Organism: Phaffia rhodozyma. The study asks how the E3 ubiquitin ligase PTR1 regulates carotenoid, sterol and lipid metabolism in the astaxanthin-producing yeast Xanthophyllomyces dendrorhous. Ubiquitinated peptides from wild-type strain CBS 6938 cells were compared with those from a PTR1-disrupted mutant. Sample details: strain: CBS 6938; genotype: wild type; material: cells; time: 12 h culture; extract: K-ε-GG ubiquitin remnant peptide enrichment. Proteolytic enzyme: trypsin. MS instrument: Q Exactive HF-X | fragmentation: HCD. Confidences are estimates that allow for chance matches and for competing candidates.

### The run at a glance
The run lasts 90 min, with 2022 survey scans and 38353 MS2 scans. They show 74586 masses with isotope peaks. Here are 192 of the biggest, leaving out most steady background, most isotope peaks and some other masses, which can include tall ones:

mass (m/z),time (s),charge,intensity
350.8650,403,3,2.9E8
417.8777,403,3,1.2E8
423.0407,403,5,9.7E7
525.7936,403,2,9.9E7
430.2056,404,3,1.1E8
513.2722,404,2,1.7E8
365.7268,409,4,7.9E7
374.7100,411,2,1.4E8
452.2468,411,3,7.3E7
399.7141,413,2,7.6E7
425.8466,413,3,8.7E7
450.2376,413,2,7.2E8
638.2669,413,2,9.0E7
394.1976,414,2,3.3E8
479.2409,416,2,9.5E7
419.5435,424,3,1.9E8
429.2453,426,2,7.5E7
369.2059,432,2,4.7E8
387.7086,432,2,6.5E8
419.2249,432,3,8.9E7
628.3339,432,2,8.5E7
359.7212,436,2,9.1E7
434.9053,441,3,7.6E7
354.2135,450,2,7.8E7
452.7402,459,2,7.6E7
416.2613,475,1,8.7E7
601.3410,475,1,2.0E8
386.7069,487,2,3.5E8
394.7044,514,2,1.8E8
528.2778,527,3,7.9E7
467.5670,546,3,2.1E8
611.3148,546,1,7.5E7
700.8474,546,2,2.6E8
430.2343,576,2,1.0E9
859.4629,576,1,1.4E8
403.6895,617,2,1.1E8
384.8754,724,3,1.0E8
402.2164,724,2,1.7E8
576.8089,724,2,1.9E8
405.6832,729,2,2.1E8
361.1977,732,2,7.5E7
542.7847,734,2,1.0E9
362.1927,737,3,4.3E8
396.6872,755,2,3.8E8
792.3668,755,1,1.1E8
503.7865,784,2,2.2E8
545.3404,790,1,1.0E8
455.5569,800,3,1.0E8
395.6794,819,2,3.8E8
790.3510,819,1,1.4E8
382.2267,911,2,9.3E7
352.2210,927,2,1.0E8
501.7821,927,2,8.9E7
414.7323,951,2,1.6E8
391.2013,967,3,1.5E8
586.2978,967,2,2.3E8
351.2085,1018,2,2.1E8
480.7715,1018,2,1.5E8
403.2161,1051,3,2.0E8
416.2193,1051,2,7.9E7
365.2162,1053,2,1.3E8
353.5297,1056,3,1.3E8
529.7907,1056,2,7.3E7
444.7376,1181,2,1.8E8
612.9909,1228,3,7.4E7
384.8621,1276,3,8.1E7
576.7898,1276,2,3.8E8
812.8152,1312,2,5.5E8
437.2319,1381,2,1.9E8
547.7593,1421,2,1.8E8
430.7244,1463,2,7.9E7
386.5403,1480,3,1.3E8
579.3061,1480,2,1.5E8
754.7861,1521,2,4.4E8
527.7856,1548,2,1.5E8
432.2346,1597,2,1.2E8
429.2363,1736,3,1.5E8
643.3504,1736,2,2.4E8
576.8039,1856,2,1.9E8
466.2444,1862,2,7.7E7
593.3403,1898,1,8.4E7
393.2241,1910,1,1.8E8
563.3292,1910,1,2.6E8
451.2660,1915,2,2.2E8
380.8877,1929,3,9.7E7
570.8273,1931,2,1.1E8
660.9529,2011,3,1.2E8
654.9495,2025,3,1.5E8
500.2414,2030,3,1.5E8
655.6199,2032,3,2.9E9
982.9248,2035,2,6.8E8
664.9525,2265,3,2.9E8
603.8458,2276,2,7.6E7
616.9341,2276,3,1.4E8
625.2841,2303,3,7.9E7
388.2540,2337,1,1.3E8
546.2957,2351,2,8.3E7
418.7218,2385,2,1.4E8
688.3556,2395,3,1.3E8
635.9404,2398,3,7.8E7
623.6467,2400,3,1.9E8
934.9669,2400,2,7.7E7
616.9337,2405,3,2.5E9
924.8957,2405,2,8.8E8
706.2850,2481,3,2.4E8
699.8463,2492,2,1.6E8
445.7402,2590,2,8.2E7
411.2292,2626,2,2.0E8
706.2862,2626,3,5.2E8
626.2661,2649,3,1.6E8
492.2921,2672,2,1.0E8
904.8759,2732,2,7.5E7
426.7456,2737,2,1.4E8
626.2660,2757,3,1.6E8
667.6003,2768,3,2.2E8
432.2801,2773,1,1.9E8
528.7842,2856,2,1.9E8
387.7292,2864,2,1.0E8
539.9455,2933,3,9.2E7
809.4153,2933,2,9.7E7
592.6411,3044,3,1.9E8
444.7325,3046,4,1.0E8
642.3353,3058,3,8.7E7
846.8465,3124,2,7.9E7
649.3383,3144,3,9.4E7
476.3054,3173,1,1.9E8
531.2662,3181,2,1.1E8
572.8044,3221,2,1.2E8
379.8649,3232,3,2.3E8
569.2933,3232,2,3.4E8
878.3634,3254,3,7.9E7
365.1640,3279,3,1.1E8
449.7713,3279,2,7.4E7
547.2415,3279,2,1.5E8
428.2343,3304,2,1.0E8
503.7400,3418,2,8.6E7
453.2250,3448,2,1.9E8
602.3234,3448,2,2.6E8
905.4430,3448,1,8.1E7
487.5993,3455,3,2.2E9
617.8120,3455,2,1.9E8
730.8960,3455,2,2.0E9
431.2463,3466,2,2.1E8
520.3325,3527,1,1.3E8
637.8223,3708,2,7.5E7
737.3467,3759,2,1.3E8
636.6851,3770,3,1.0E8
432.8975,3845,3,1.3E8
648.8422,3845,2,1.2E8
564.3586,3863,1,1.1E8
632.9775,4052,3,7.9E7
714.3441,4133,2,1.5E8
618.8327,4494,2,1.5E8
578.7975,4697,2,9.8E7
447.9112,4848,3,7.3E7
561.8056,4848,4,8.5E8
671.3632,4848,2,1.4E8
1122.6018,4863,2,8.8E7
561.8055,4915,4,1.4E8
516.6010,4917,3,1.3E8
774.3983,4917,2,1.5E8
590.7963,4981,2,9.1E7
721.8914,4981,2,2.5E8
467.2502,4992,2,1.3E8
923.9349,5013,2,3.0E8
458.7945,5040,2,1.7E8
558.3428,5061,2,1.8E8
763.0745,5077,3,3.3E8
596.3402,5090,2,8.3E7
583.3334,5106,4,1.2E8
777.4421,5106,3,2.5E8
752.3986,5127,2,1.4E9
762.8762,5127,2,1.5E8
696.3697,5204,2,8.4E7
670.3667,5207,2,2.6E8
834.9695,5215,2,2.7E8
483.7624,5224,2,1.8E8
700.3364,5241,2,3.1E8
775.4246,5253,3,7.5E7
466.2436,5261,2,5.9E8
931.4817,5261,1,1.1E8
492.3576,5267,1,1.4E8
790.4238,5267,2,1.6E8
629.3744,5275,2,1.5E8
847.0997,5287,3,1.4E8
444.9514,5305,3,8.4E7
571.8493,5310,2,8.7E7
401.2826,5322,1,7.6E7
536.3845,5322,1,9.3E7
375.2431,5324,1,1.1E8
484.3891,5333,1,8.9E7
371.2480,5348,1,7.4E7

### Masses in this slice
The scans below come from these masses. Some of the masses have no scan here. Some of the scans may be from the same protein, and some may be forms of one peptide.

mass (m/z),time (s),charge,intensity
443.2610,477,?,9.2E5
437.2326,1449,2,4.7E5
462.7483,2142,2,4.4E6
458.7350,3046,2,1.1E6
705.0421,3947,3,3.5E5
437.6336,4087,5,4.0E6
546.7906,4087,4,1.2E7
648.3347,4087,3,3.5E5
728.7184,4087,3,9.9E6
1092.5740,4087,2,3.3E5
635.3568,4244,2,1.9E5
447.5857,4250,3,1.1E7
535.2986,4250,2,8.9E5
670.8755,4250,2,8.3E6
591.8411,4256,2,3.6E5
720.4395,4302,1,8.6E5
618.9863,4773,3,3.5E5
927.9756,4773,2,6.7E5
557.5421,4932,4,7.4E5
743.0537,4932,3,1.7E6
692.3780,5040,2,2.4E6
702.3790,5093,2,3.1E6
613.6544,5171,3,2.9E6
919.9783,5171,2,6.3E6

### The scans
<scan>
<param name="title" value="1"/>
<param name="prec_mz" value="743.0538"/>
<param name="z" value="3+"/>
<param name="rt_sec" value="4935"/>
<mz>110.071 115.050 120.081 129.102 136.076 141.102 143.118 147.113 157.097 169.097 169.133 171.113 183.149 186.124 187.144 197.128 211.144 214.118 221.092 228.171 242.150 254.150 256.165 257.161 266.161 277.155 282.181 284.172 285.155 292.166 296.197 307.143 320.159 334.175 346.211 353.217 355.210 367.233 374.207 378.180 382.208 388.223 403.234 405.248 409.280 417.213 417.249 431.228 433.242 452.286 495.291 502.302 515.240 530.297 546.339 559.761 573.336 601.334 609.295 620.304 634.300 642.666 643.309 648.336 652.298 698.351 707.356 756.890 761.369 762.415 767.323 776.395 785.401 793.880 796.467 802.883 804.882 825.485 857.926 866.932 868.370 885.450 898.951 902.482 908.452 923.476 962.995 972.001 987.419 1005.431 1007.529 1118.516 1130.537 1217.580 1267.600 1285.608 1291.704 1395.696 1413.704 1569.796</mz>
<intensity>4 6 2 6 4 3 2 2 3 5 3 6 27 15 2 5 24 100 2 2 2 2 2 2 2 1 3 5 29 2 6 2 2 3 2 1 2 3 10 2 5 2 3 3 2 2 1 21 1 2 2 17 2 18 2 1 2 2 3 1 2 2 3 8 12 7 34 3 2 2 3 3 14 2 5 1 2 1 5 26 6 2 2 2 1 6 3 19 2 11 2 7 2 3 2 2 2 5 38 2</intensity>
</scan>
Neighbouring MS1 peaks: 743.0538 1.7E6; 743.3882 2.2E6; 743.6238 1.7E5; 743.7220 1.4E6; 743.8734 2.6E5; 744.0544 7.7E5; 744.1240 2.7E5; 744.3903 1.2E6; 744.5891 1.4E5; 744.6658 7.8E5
What each peak is:
110.07 → imm(H)
115.05 → b1
129.10 → y1-H2O
136.08 → imm(Y)
141.10 → int. AP-CO
143.12 → int. VA-CO
147.11 → y1
157.10 → int. GV
169.10 → int. AP
169.13 → int. VP-CO
171.11 → int. VA
183.15 → int. PL-CO
186.12 → a2
197.13 → int. VP
211.14 → int. PL
214.12 → b2
221.09 → int. YG
254.15 → int. GVP
257.16 → a3
266.16 → y2-H2O
277.16 → int. LY
282.18 → int. APL
284.17 → y2
285.16 → b3
296.20 → int. VPV
320.16 → int. YGV
334.18 → int. LYG
353.22 → int. GVPV
355.21 → y3
374.21 → int. PLY
382.21 → b4
409.28 → int. PVVL
417.21 → int. YGVP
431.23 → int. PLYG
433.24 → int. LYGV
495.29 → b5
515.24 → y4
530.30 → int. PLYGV
546.34 → int. PVVLH
559.76 → y9++
609.30 → y10++
648.34 → y17+++
652.30 → y5
698.35 → y12-H2O++
707.36 → y12++
756.89 → y13++
767.32 → y6
776.40 → y14-H2O++
785.40 → y14++
857.93 → y15-H2O++
866.93 → y15++
868.37 → y7
923.48 → y16++
963.00 → y17-H2O++
972.00 → y17++
987.42 → y8-H2O
1005.43 → y8
1118.52 → y9
1217.58 → y10
1395.70 → y12-H2O
1413.70 → y12
1569.80 → y14
Shortlist: {"[Carbamyl]-AVAPLYGVPVVLHTDHC[Carbamidomethyl]AHK": "highly likely"}
Protein: Fructose-bisphosphate aldolase (A0A0F7SJ72, Phaffia rhodozyma)

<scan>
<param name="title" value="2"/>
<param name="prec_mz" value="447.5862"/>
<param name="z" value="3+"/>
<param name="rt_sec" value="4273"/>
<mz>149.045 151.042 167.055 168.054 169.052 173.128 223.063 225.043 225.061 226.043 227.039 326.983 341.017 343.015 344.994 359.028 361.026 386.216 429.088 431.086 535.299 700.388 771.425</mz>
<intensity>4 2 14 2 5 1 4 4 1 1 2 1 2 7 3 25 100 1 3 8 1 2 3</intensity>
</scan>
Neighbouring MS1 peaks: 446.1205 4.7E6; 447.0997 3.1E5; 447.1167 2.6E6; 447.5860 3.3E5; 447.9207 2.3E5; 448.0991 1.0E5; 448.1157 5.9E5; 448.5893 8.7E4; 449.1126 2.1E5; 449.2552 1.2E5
What each peak is:
386.22 → y7++
535.30 → y11++
700.39 → y6
771.43 → y7
Shortlist: {"ASIGGAIAGAHFIR": "about even"}
Protein: Fructose-bisphosphate aldolase (A0A0F7SJ72, Phaffia rhodozyma), if the peptide is right

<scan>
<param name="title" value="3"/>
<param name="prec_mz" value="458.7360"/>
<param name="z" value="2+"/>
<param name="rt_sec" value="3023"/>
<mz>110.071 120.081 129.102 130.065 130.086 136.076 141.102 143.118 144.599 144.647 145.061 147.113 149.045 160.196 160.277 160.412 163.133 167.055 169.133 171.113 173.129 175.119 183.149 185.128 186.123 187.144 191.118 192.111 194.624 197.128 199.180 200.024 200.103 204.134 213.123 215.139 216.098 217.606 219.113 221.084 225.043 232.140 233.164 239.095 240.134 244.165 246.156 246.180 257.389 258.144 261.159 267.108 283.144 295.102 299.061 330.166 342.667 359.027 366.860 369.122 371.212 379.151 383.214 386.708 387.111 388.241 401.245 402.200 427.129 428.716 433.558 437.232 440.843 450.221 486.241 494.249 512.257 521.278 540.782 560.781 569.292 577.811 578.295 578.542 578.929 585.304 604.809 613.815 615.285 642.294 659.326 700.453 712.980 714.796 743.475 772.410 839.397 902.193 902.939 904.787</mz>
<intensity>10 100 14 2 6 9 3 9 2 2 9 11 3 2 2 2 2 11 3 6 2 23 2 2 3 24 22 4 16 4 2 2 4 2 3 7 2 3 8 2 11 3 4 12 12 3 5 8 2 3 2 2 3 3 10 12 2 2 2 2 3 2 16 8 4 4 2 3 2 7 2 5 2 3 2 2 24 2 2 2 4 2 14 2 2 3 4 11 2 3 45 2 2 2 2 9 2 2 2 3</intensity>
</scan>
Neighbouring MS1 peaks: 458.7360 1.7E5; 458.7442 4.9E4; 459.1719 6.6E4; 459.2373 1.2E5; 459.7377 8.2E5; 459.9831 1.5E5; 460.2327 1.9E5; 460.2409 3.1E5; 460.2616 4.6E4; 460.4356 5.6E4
What each peak is:
110.07 → imm(H)
120.08 → imm(F)
145.06 → b1
175.12 → y1
233.16 → int. LF-CO
240.13 → b2-H2O
246.16 → y2
258.14 → b2
261.16 → int. LF
267.11 → int. EH
330.17 → y5++
383.21 → y3
386.71 → y6++
450.22 → parent-NH3++
494.25 → y4-H2O
512.26 → y4
642.29 → y5-NH3
659.33 → y5
772.41 → y6
Shortlist: {"[Carbamyl]-TLFEHAR": "highly likely"}
Protein: Fructose-bisphosphate aldolase (A0A0F7SJ72, Phaffia rhodozyma)

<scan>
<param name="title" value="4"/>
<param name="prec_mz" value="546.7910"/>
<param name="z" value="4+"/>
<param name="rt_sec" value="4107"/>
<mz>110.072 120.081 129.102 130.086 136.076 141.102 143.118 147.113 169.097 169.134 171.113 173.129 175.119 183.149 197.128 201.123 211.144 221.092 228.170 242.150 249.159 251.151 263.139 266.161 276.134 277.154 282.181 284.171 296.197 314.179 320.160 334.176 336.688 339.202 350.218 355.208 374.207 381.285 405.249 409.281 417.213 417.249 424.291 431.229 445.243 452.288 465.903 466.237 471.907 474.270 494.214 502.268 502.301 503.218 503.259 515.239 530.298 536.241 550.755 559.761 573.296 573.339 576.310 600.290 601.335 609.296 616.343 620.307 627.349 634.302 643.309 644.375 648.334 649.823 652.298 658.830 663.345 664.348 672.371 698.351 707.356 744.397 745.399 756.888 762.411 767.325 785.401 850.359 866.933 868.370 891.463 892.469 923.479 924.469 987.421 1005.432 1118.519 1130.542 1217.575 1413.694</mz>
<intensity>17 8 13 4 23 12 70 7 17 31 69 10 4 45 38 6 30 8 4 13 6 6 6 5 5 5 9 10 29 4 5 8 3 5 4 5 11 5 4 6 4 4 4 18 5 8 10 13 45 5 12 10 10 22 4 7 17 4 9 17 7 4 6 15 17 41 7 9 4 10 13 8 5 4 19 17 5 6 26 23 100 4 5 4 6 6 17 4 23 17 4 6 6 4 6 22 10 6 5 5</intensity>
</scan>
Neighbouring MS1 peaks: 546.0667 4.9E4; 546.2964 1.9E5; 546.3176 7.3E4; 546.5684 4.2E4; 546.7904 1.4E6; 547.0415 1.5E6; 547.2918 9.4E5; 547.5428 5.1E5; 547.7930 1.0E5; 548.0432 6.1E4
Compared with scan 1, the neutral mass is about 43.00 Da lighter. The peaks in common include that scan's y10++, y12, y12++, y13++, y14++, y15++, y16++ and y17+++. Shifted by that mass: that scan's b2 to 171.11, b3 to 242.15, b4 to 339.20, b5 to 452.29.
What each peak is:
110.07 → imm(H)
129.10 → y1-H2O
130.09 → y1-NH3
136.08 → imm(Y)
141.10 → int. AP-CO
143.12 → a2
147.11 → y1
169.10 → int. AP
169.13 → int. VP-CO
171.11 → b2
183.15 → int. PL-CO
197.13 → int. VP
211.14 → int. PL
221.09 → int. YG
242.15 → b3
249.16 → int. LY-CO
251.15 → int. LH
266.16 → y2-H2O
277.15 → int. LY
282.18 → int. APL
284.17 → y2
296.20 → int. VPV
320.16 → int. YGV
334.18 → int. LYG
339.20 → b4
350.22 → int. VLH
355.21 → y3
374.21 → int. PLY
409.28 → int. PVVL
417.21 → int. YGVP
424.29 → a5
431.23 → int. PLYG
445.24 → int. APLY
452.29 → b5
471.91 → y12+++
494.21 → y8-H2O++
503.22 → y8++
515.24 → y4
530.30 → int. PLYGV
550.76 → y9-H2O++
559.76 → y9++
600.29 → y10-H2O++
609.30 → y10++
627.35 → int. PLYGVP
644.38 → a7
648.33 → y17+++
649.82 → y11-H2O++
652.30 → y5
658.83 → y11++
672.37 → b7
698.35 → y12-H2O++
707.36 → y12++
756.89 → y13++
767.33 → y6
785.40 → y14++
850.36 → y7-H2O
866.93 → y15++
868.37 → y7
923.48 → y16++
987.42 → y8-H2O
1005.43 → y8
1118.52 → y9
1217.58 → y10
1413.69 → y12
Shortlist: {"AVAPLYGVPVVLHTDHC[Carbamidomethyl]AHK": "almost certain"}
Protein: Fructose-bisphosphate aldolase (A0A0F7SJ72, Phaffia rhodozyma)

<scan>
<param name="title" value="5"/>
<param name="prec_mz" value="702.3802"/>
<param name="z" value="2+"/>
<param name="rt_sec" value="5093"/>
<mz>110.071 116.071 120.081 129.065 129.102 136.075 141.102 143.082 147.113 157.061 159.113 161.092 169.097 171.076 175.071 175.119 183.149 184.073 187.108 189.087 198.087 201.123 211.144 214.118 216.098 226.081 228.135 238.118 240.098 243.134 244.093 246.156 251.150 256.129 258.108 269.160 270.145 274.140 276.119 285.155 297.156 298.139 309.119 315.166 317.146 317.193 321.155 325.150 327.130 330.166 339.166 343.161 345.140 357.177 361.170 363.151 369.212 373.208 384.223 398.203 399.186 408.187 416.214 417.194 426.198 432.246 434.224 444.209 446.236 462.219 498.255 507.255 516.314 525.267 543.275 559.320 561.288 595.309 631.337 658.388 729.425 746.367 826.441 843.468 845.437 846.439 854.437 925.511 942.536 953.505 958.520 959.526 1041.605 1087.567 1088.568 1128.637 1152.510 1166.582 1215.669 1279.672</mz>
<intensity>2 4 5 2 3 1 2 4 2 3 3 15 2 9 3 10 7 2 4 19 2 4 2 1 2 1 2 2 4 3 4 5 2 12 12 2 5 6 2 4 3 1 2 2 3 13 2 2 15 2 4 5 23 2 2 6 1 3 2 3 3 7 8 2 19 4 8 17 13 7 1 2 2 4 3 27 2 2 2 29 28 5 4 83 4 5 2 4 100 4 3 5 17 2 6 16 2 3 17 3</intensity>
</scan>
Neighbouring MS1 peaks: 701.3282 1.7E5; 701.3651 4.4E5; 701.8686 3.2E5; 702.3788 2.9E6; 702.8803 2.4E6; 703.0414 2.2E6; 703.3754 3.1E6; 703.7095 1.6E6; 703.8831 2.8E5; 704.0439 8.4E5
What each peak is:
143.08 → int. AA
157.06 → int. SS-H2O
159.11 → int. SV-CO
161.09 → a2
169.10 → int. SV-H2O
171.08 → b2-H2O
175.07 → int. SS
175.12 → y1
187.11 → int. SV
189.09 → b2
214.12 → int. VN
243.13 → int. LE
246.16 → y2
256.13 → int. SSV-H2O
258.11 → b3-H2O
274.14 → int. SSV
276.12 → b3
285.16 → int. VNA
317.19 → y3
345.14 → b4-H2O
361.17 → int. SSSV
363.15 → b4
373.21 → int. SSVV
384.22 → int. VVNA
434.22 → a5
444.21 → b5-H2O
446.24 → y4
462.22 → b5
543.28 → b6-H2O
559.32 → y5
561.29 → b6
658.39 → y6
729.43 → y7
746.37 → b8
826.44 → y8-NH3
843.47 → y8
845.44 → b9
925.51 → y9-NH3
942.54 → y9
958.52 → b10
1041.61 → y10
1087.57 → b11
1128.64 → y11
1215.67 → y12
Shortlist: {"TSSSVVNAVLEAAR": "almost certain"}
Protein: Fructose-bisphosphate aldolase (A0A0F7SJ72, Phaffia rhodozyma)

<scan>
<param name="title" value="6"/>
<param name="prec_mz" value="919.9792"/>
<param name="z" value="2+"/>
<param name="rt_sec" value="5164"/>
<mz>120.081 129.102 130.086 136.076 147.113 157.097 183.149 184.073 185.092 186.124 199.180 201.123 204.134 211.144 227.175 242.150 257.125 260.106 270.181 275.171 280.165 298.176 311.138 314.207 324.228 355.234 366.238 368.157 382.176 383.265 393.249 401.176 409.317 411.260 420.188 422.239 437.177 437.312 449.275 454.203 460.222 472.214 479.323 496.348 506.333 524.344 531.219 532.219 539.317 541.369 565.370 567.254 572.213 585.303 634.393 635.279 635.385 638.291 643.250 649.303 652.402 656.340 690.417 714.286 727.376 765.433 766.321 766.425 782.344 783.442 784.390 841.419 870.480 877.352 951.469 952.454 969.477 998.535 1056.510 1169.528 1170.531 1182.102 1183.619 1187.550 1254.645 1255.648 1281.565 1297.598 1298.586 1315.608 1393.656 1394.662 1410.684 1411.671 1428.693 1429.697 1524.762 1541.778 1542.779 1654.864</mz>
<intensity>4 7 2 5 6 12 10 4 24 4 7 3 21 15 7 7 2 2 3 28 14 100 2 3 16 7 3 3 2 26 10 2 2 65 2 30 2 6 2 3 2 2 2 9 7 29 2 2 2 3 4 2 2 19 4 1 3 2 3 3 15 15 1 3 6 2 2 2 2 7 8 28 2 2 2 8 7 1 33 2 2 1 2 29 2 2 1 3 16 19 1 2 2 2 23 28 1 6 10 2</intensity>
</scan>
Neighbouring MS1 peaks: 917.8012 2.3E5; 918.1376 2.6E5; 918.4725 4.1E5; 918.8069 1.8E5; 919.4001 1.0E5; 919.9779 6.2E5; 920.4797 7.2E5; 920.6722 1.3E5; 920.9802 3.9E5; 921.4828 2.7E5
What each peak is:
120.08 → imm(F)
129.10 → y1-H2O
130.09 → y1-NH3
136.08 → imm(Y)
147.11 → y1
157.10 → a2
183.15 → int. PI-CO
185.09 → b2
186.12 → y2-H2O
199.18 → int. II-CO
204.13 → y2
211.14 → int. PI
227.18 → int. II
242.15 → int. LQ
257.13 → int. GGAA
260.11 → int. QM
270.18 → a3
275.17 → y3
280.17 → b3-H2O
298.18 → b3
311.14 → int. YF
324.23 → int. PII
355.23 → int. ILQ
382.18 → int. AYF
383.27 → a4
393.25 → b4-H2O
411.26 → b4
422.24 → y4
437.31 → int. PIIL
460.22 → int. LQMS
496.35 → a5
506.33 → b5-H2O
524.34 → b5
565.37 → int. PIILQ
585.30 → y5
634.39 → b6-H2O
649.30 → y13-H2O++
652.40 → b6
656.34 → y6
727.38 → y7
765.43 → b7-H2O
783.44 → b7
784.39 → y8
841.42 → y9
870.48 → b8
952.45 → y10-NH3
969.48 → y10
998.54 → b9
1056.51 → y11
1170.53 → y12-NH3
1183.62 → b12
1187.55 → y12
1254.65 → b13
1255.65 → b13 M+1
1297.60 → y13-H2O
1298.59 → y13-NH3
1315.61 → y13
1410.68 → y14-H2O
1411.67 → y14-NH3
1428.69 → y14
1429.70 → y14 M+1
1524.76 → y15-NH3
1541.78 → y15
1542.78 → y15 M+1
1654.86 → y16
Shortlist: {"SPIILQMSQGGAAYFAGK": "almost certain"}
Protein: Fructose-bisphosphate aldolase (A0A0F7SJ72, Phaffia rhodozyma)

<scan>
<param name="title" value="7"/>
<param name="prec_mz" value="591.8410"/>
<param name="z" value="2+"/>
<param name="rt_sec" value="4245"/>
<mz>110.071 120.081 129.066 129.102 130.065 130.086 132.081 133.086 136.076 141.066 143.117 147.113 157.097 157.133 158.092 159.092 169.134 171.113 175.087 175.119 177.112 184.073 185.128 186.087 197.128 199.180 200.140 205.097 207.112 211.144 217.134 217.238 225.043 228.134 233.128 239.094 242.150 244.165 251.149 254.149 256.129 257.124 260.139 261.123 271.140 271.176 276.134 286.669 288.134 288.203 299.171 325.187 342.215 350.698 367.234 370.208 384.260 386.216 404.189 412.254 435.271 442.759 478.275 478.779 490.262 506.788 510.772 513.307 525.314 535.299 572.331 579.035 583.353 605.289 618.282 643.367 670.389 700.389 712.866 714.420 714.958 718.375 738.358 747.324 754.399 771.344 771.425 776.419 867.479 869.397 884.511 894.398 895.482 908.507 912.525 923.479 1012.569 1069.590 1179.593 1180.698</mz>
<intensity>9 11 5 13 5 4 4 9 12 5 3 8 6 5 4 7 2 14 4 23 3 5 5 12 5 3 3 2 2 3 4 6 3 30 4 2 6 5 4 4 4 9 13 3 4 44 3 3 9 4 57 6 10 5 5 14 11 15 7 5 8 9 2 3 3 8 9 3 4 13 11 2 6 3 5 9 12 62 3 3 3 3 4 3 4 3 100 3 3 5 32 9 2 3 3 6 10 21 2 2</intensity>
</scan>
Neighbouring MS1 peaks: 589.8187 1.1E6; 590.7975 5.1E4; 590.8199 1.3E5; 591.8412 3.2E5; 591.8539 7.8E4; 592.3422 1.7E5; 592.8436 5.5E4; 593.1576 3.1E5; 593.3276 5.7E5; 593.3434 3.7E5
What each peak is:
110.07 → imm(H)
120.08 → imm(F)
129.07 → int. GA
143.12 → a2
157.13 → int. AI-CO
158.09 → y1-NH3
171.11 → b2
175.12 → y1
185.13 → int. AI
186.09 → int. GGA
200.14 → a3
228.13 → b3
242.15 → int. GAI
271.18 → y2-NH3
288.20 → y2
299.17 → b4
350.70 → y6++
384.26 → a5
386.22 → y7++
412.25 → b5
435.27 → y3
442.76 → y8++
478.28 → y9++
478.78 → y9++ M+1
506.79 → y10++
535.30 → y11++
572.33 → y4
643.37 → y5
700.39 → y6
754.40 → y7-NH3
771.43 → y7
867.48 → y8-NH3
884.51 → y8
895.48 → b10
1012.57 → y10
1069.59 → y11
Shortlist: {"IGGAIAGAHFIR": "almost certain"}
Protein: Fructose-bisphosphate aldolase (A0A0F7SJ72, Phaffia rhodozyma)

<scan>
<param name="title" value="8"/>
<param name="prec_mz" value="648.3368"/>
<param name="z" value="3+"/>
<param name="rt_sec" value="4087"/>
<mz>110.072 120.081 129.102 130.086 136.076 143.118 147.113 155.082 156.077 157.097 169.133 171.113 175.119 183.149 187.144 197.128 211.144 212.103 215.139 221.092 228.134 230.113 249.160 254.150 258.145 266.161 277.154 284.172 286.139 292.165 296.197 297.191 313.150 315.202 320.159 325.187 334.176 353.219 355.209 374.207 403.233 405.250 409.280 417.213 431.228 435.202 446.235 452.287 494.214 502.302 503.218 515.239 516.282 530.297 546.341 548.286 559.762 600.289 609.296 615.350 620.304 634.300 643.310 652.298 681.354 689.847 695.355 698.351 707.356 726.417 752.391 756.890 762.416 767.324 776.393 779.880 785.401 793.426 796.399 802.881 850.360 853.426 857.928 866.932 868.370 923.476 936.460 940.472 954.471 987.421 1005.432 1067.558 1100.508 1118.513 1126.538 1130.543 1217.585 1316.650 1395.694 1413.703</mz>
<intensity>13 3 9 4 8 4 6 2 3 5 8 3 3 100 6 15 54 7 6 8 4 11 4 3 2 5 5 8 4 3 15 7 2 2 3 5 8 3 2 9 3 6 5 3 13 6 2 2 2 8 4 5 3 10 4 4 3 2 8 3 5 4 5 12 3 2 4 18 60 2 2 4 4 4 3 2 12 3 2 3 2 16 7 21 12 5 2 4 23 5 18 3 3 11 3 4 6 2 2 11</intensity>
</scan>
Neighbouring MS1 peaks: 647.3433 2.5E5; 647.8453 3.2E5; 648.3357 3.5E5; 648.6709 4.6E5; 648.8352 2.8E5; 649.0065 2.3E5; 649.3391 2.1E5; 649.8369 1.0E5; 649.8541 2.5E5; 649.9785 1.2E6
Compared with scan 4, this peptide measures about 241.15 Da lighter. The two peak together, so the shorter may have broken off the longer in the ion source. Shared peaks include that scan's y10, y10++, y12, y12++, y13++, y14++, y15++ and y16++. Shifted by that mass: scan 4's b5 to 211.14 (b2 here), b7 to 431.23 (b4 here).
What each peak is:
110.07 → imm(H)
129.10 → y1-H2O
130.09 → y1-NH3
136.08 → imm(Y)
147.11 → y1
157.10 → int. GV
169.13 → int. VP-CO
183.15 → a2
197.13 → int. VP
211.14 → b2
221.09 → int. YG
249.16 → int. LY-CO
254.15 → int. GVP
266.16 → y2-H2O
277.15 → int. LY
284.17 → y2
296.20 → int. VPV
320.16 → int. YGV
334.18 → int. LYG
353.22 → int. GVPV
355.21 → y3
374.21 → b3
403.23 → a4
409.28 → int. PVVL
417.21 → int. YGVP
431.23 → b4
494.21 → y8-H2O++
502.30 → a5
503.22 → y8++
515.24 → y4
530.30 → b5
546.34 → int. PVVLH
559.76 → y9++
600.29 → y10-H2O++
609.30 → y10++
652.30 → y5
698.35 → y12-H2O++
707.36 → y12++
726.42 → b7
756.89 → y13++
767.32 → y6
776.39 → y14-H2O++
785.40 → y14++
850.36 → y7-H2O
857.93 → y15-H2O++
866.93 → y15++
868.37 → y7
923.48 → y16++
987.42 → y8-H2O
1005.43 → y8
1100.51 → y9-H2O
1118.51 → y9
1217.59 → y10
1316.65 → y11
1395.69 → y12-H2O
1413.70 → y12
Shortlist: {"PLYGVPVVLHTDHC[Carbamidomethyl]AHK": "almost certain"}
Protein: Fructose-bisphosphate aldolase (A0A0F7SJ72, Phaffia rhodozyma)

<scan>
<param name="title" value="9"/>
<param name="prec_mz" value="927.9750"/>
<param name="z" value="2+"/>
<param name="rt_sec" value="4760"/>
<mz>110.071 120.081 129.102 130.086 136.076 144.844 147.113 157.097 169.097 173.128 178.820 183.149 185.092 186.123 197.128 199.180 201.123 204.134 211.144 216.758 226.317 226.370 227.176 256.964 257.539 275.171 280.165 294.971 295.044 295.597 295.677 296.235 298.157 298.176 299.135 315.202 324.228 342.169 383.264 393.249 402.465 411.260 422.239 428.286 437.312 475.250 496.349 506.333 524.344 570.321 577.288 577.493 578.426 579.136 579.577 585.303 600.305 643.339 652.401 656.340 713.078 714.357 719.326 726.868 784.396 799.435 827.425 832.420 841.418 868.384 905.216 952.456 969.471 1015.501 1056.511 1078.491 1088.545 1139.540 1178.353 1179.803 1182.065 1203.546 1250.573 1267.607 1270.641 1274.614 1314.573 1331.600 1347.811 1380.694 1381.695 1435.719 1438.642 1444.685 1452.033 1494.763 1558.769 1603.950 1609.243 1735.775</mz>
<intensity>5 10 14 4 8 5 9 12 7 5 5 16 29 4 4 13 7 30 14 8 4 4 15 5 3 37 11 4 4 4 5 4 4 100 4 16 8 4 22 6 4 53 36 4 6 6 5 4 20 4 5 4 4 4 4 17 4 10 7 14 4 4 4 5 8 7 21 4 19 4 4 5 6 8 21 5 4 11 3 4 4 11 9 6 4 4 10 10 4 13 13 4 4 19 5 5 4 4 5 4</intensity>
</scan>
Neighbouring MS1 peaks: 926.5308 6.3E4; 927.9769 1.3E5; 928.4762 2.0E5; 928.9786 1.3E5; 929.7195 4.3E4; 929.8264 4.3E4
Against scan 6, the neutral mass is about 15.99 Da heavier. Shared peaks include scan 6's y3, y4, y5, y6, y8, y9, y10 and y11. Moved by the same mass: that scan's b7 to 799.44, b13 to 1270.64, y12 to 1203.55, y13 to 1331.60, y14 to 1444.69.
What each peak is:
120.08 → imm(F)
129.10 → y1-H2O
130.09 → y1-NH3
136.08 → imm(Y)
147.11 → y1
157.10 → a2
183.15 → int. PI-CO
185.09 → b2
186.12 → y2-H2O
199.18 → int. II-CO
204.13 → y2
211.14 → int. PI
227.18 → int. II
275.17 → y3
280.17 → b3-H2O
298.18 → b3
324.23 → int. PII
383.26 → a4
393.25 → b4-H2O
411.26 → b4
422.24 → y4
437.31 → int. PIIL
496.35 → a5
506.33 → b5-H2O
524.34 → b5
585.30 → y5
652.40 → b6
656.34 → y6
784.40 → y8
799.44 → b7
827.43 → y16-NH3++
841.42 → y9
952.46 → y10-NH3
969.47 → y10
1056.51 → y11
1139.54 → y12-CH4SO
1203.55 → y12
1267.61 → y13-CH4SO
1270.64 → b13
1314.57 → y13-NH3
1331.60 → y13
1380.69 → y14-CH4SO
1381.70 → y14-CH4SO M+1
1444.69 → y14
Shortlist: {"SPIILQM[Oxidation]SQGGAAYFAGK": "almost certain"}
Protein: Fructose-bisphosphate aldolase (A0A0F7SJ72, Phaffia rhodozyma)

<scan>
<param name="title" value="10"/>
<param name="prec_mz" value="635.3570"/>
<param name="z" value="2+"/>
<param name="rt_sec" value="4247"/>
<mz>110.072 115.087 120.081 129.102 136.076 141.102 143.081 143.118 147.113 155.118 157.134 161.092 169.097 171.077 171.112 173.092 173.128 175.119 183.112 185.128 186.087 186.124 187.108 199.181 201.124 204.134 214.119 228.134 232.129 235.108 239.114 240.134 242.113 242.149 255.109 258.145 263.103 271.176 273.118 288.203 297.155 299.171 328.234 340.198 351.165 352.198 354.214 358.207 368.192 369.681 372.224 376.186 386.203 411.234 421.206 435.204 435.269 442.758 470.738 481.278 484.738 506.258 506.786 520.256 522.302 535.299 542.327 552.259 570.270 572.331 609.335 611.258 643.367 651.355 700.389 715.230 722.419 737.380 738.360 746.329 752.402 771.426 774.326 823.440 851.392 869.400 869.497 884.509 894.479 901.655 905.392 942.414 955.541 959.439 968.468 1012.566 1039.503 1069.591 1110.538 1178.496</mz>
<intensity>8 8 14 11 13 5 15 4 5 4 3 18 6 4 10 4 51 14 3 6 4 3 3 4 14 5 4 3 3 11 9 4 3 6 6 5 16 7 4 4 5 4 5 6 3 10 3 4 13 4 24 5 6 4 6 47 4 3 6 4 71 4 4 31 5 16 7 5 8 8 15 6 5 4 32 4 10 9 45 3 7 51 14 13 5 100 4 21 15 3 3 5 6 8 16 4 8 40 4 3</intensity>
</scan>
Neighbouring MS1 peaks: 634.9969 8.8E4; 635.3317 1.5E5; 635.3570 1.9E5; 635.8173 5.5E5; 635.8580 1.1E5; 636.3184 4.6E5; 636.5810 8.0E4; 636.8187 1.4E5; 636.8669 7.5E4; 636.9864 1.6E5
Compared with scan 7, this peptide measures about 87.03 Da heavier. The peaks in common include scan 7's y6, y7, y8, y8++, y10, y10++, y11 and y11++. Moved by the same mass: that scan's b2 to 258.15 (b3 here), b4 to 386.20 (b5 here).
What each peak is:
110.07 → imm(H)
120.08 → imm(F)
173.13 → a2
175.12 → y1
183.11 → b2-H2O
186.09 → int. GGA
201.12 → b2
228.13 → int. IGG
240.13 → b3-H2O
242.15 → int. GAI
258.15 → b3
271.18 → y2-NH3
288.20 → y2
297.16 → b4-H2O
299.17 → int. IGGA
358.21 → a5
368.19 → b5-H2O
386.20 → b5
435.27 → y3
442.76 → y8++
481.28 → b6-H2O
506.79 → y10++
535.30 → y11++
572.33 → y4
609.34 → b8-H2O
643.37 → y5
700.39 → y6
771.43 → y7
884.51 → y8
955.54 → y9
1012.57 → y10
1069.59 → y11
Shortlist: {"SIGGAIAGAHFIR": "almost certain"}
Protein: Fructose-bisphosphate aldolase (A0A0F7SJ72, Phaffia rhodozyma)

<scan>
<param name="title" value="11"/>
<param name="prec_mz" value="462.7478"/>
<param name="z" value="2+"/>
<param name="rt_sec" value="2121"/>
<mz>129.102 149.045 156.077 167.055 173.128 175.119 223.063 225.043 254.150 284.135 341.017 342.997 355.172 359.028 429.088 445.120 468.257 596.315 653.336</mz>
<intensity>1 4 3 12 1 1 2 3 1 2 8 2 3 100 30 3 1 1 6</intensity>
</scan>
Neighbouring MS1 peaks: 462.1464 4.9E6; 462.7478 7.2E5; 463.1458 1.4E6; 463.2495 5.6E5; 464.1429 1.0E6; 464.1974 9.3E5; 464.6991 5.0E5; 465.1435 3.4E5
What each peak is:
156.08 → y1
254.15 → b3-H2O
284.14 → y3
355.17 → y4
468.26 → y5
596.32 → y7
653.34 → y8
Shortlist: {"ASIGGAIAGAH": "highly likely"}
Protein: Fructose-bisphosphate aldolase (A0A0F7SJ72, Phaffia rhodozyma)

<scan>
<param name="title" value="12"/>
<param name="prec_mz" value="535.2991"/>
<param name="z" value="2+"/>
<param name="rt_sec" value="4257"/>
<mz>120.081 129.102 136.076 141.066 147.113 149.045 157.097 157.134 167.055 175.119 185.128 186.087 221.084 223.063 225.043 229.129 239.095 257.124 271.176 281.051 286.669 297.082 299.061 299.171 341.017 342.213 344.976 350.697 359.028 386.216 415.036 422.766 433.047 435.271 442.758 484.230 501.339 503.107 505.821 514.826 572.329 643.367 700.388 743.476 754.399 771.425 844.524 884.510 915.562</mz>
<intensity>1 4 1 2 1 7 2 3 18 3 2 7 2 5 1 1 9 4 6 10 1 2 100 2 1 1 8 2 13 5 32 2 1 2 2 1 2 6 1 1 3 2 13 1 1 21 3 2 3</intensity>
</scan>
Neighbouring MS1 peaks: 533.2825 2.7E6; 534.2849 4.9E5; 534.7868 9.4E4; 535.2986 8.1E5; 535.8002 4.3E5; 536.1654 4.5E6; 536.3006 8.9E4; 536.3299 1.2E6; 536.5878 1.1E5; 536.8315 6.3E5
Compared with scan 7, this peptide measures about 113.08 Da lighter. Shared peaks include that scan's y4, y5, y6, y6++, y7, y7++, y8 and y8++. Shifted by that mass: that scan's b4 to 186.09 (b3 here), b5 to 299.17 (b4 here).
What each peak is:
120.08 → imm(F)
175.12 → y1
186.09 → b3
271.18 → y2-NH3
299.17 → b4
350.70 → y6++
386.22 → y7++
435.27 → y3
442.76 → y8++
572.33 → y4
643.37 → y5
700.39 → y6
754.40 → y7-NH3
771.43 → y7
884.51 → y8
Shortlist: {"GGAIAGAHFIR": "almost certain"}
Protein: Fructose-bisphosphate aldolase (A0A0F7SJ72, Phaffia rhodozyma)

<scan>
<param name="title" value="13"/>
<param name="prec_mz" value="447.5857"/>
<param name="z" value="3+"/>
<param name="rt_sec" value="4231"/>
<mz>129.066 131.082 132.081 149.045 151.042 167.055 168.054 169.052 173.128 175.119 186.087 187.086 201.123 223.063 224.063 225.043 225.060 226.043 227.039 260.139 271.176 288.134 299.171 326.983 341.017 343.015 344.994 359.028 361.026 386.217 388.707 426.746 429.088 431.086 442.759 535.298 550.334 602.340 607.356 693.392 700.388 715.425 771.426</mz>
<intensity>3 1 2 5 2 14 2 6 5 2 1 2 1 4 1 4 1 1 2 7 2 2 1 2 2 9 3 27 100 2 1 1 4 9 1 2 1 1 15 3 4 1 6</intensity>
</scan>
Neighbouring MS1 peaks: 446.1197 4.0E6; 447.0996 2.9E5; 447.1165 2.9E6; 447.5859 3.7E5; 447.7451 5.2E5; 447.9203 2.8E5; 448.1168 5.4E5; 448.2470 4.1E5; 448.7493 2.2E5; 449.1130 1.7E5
Compared with scan 10, the neutral mass is about 71.04 Da heavier. Recurring here: scan 10's y1, y6, y7, y8++ and y11++.
What each peak is:
131.08 → a2
175.12 → y1
271.18 → y2-NH3
386.22 → y7++
442.76 → y8++
535.30 → y11++
700.39 → y6
771.43 → y7
Shortlist: {"ASIGGAIAGAHFIR": "highly likely"}
Protein: Fructose-bisphosphate aldolase (A0A0F7SJ72, Phaffia rhodozyma)

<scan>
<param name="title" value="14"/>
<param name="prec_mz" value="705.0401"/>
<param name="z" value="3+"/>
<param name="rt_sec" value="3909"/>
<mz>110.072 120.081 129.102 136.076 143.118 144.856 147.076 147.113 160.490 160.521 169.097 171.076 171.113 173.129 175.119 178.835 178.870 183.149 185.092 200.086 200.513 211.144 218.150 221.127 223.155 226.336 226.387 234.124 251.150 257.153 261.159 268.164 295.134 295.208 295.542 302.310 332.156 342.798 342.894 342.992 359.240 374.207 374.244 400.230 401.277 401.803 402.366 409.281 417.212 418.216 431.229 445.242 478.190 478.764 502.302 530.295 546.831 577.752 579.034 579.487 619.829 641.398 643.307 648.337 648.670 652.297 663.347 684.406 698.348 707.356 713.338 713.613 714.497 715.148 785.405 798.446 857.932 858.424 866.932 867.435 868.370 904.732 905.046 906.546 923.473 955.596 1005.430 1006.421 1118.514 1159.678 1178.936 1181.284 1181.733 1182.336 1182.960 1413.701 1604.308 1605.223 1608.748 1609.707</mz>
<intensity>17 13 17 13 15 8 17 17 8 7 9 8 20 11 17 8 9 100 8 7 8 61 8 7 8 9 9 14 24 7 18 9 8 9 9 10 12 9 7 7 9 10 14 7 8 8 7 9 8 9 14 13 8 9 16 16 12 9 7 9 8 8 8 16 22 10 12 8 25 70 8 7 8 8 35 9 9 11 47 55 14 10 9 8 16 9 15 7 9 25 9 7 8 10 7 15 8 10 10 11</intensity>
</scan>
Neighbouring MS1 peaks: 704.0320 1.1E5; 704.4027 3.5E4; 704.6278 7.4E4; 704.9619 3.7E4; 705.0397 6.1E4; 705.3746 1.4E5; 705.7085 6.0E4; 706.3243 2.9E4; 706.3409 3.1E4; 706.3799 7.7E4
Compared with scan 4, the neutral mass is about 71.04 Da lighter. The peaks in common include that scan's y8, y9, y12, y12++, y14++, y15++, y16++ and y17+++. Shifted by that mass: that scan's b3 to 171.11 (b2 here), b4 to 268.16 (b3 here).
What each peak is:
110.07 → imm(H)
129.10 → y1-H2O
136.08 → imm(Y)
143.12 → a2
147.11 → y1
171.11 → b2
268.16 → b3
374.21 → int. PLY
409.28 → int. PVVL
417.21 → int. YGVP
431.23 → int. PLYG
445.24 → int. APLY
530.30 → int. PLYGV
648.34 → y17+++
648.67 → y17+++ M+1
652.30 → y5
698.35 → y12-H2O++
707.36 → y12++
785.41 → y14++
857.93 → y15-H2O++
858.42 → y15-NH3++
866.93 → y15++
867.44 → y15++ M+1
868.37 → y7
923.47 → y16++
1005.43 → y8
1118.51 → y9
1413.70 → y12
Shortlist: {"VAPLYGVPVVLHTDHC[Carbamidomethyl]AHK": "almost certain"}
Protein: Fructose-bisphosphate aldolase (A0A0F7SJ72, Phaffia rhodozyma)

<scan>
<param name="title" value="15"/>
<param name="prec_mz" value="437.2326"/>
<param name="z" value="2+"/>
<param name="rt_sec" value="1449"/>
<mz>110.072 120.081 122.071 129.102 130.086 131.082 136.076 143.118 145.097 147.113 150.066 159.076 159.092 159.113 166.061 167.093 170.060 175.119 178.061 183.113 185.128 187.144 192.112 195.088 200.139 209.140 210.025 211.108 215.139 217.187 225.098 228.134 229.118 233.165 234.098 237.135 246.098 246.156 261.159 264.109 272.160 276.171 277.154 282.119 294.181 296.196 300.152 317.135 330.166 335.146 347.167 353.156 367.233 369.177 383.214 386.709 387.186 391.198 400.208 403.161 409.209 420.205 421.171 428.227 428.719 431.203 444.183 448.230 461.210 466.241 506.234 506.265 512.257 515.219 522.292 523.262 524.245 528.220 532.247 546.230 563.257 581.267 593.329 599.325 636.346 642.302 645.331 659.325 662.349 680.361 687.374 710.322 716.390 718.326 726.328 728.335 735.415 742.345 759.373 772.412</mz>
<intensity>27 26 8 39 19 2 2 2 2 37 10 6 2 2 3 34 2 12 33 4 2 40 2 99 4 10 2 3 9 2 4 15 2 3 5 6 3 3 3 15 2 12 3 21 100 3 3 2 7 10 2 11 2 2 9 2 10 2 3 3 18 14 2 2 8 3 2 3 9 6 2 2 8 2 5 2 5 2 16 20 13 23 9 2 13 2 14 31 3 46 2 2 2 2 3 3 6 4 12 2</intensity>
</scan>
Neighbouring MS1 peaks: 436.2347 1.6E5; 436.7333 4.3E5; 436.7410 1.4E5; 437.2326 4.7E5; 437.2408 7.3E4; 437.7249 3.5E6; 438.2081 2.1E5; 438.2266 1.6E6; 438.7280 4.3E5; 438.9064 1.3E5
Compared with scan 3, this peptide measures about 43.01 Da lighter. Shared peaks include scan 3's y1, y2, y3, y4, y5, y5++, y6 and y6++. Moved by the same mass: that scan's b2 to 215.14.
What each peak is:
110.07 → imm(H)
120.08 → imm(F)
175.12 → y1
187.14 → a2
215.14 → b2
246.16 → y2
330.17 → y5++
383.21 → y3
386.71 → y6++
428.23 → parent-H2O++
428.72 → parent-NH3++
512.26 → y4
642.30 → y5-NH3
659.33 → y5
772.41 → y6
Shortlist: {"TLFEHAR": "almost certain"}
Protein: Fructose-bisphosphate aldolase (A0A0F7SJ72, Phaffia rhodozyma)
Another precursor seems to contribute: GHSAIDFK/2 at m/z 437.72, with y1 147.11, b2 195.09, b3 282.12, y2 294.18, b4 353.16, y3 409.21, b5 466.24, y4 522.29, b6 581.27, y5 593.33, y6 680.36, b7 728.34

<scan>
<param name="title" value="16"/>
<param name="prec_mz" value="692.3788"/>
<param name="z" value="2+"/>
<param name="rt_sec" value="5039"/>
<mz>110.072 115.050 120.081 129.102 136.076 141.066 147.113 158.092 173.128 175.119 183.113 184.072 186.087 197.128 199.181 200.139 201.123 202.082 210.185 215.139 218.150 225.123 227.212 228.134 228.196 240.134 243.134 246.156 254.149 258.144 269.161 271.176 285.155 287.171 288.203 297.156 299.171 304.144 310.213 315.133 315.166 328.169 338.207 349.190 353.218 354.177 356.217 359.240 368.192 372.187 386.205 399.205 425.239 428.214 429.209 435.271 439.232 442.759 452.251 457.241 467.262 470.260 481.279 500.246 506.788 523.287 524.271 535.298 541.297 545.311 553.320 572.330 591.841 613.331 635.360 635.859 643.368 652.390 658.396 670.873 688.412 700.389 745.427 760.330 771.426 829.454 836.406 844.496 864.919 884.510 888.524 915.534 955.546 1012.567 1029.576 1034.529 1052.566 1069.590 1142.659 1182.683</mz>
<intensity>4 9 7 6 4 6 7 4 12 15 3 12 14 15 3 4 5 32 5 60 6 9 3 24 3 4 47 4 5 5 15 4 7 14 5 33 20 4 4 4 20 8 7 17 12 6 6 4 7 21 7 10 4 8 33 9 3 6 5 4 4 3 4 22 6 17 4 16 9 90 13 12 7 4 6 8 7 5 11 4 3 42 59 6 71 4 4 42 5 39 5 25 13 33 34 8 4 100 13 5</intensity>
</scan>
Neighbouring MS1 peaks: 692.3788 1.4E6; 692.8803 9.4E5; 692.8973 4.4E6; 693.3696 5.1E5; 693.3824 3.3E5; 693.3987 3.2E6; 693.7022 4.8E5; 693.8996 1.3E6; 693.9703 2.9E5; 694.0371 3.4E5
Compared with scan 13, the neutral mass is about 43.01 Da heavier. The peaks in common include that scan's y1, y6, y7, y8++ and y11++.
What each peak is:
110.07 → imm(H)
115.05 → b1
120.08 → imm(F)
158.09 → y1-NH3
173.13 → int. SI-CO
175.12 → y1
183.11 → int. SI-H2O
184.07 → b2-H2O
186.09 → int. GGA
201.12 → int. SI
202.08 → b2
228.13 → int. IGG
240.13 → int. SIG-H2O
258.14 → int. SIG
271.18 → y2-NH3
287.17 → a3
288.20 → y2
297.16 → b3-H2O
299.17 → int. IGGA
315.17 → b3
354.18 → b4-H2O
372.19 → b4
429.21 → b5
435.27 → y3
442.76 → y8++
500.25 → b6
506.79 → y10++
535.30 → y11++
572.33 → y4
591.84 → y12++
613.33 → b7
635.36 → y13++
635.86 → y13++ M+1
643.37 → y5
700.39 → y6
771.43 → y7
884.51 → y8
955.55 → y9
1012.57 → y10
1052.57 → y11-NH3
1069.59 → y11
1182.68 → y12
Shortlist: {"[Carbamyl]-ASIGGAIAGAHFIR": "highly likely"}
Protein: Fructose-bisphosphate aldolase (A0A0F7SJ72, Phaffia rhodozyma)

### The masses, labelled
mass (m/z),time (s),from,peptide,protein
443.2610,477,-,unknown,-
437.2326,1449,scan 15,TLFEHAR,Fructose-bisphosphate aldolase (A0A0F7SJ72)
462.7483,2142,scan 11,ASIGGAIAGAH,Fructose-bisphosphate aldolase (A0A0F7SJ72)
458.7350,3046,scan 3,[Carbamyl]-TLFEHAR,Fructose-bisphosphate aldolase (A0A0F7SJ72)
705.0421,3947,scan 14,VAPLYGVPVVLHTDHC[Carbamidomethyl]AHK,Fructose-bisphosphate aldolase (A0A0F7SJ72)
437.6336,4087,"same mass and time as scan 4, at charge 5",AVAPLYGVPVVLHTDHC[Carbamidomethyl]AHK,Fructose-bisphosphate aldolase (A0A0F7SJ72)
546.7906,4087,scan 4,AVAPLYGVPVVLHTDHC[Carbamidomethyl]AHK,Fructose-bisphosphate aldolase (A0A0F7SJ72)
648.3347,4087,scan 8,PLYGVPVVLHTDHC[Carbamidomethyl]AHK,Fructose-bisphosphate aldolase (A0A0F7SJ72)
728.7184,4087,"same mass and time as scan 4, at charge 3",AVAPLYGVPVVLHTDHC[Carbamidomethyl]AHK,Fructose-bisphosphate aldolase (A0A0F7SJ72)
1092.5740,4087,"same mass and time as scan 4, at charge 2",AVAPLYGVPVVLHTDHC[Carbamidomethyl]AHK,Fructose-bisphosphate aldolase (A0A0F7SJ72)
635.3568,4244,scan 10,SIGGAIAGAHFIR,Fructose-bisphosphate aldolase (A0A0F7SJ72)
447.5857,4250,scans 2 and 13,ASIGGAIAGAHFIR,Fructose-bisphosphate aldolase (A0A0F7SJ72)
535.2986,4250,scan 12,GGAIAGAHFIR,Fructose-bisphosphate aldolase (A0A0F7SJ72)
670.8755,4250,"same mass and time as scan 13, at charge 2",ASIGGAIAGAHFIR,Fructose-bisphosphate aldolase (A0A0F7SJ72)
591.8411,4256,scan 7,IGGAIAGAHFIR,Fructose-bisphosphate aldolase (A0A0F7SJ72)
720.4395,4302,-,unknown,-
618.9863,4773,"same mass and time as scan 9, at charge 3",SPIILQM[Oxidation]SQGGAAYFAGK,Fructose-bisphosphate aldolase (A0A0F7SJ72)
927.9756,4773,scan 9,SPIILQM[Oxidation]SQGGAAYFAGK,Fructose-bisphosphate aldolase (A0A0F7SJ72)
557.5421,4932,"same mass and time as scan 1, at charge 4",[Carbamyl]-AVAPLYGVPVVLHTDHC[Carbamidomethyl]AHK,Fructose-bisphosphate aldolase (A0A0F7SJ72)
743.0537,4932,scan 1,[Carbamyl]-AVAPLYGVPVVLHTDHC[Carbamidomethyl]AHK,Fructose-bisphosphate aldolase (A0A0F7SJ72)
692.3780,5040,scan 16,[Carbamyl]-ASIGGAIAGAHFIR,Fructose-bisphosphate aldolase (A0A0F7SJ72)
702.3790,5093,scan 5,TSSSVVNAVLEAAR,Fructose-bisphosphate aldolase (A0A0F7SJ72)
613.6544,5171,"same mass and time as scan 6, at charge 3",SPIILQMSQGGAAYFAGK,Fructose-bisphosphate aldolase (A0A0F7SJ72)
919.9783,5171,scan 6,SPIILQMSQGGAAYFAGK,Fructose-bisphosphate aldolase (A0A0F7SJ72)

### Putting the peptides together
- Scans 1, 3, 4, 5, 6, 7, 8, 9, 10, 11, 12, 13, 14, 15 and 16: 11 peptides of Fructose-bisphosphate aldolase (A0A0F7SJ72, Phaffia rhodozyma). These scans cover residues 21-27, 39-52, 56-73 and 82-115 of its 360 residues. Scan 2 may belong here too.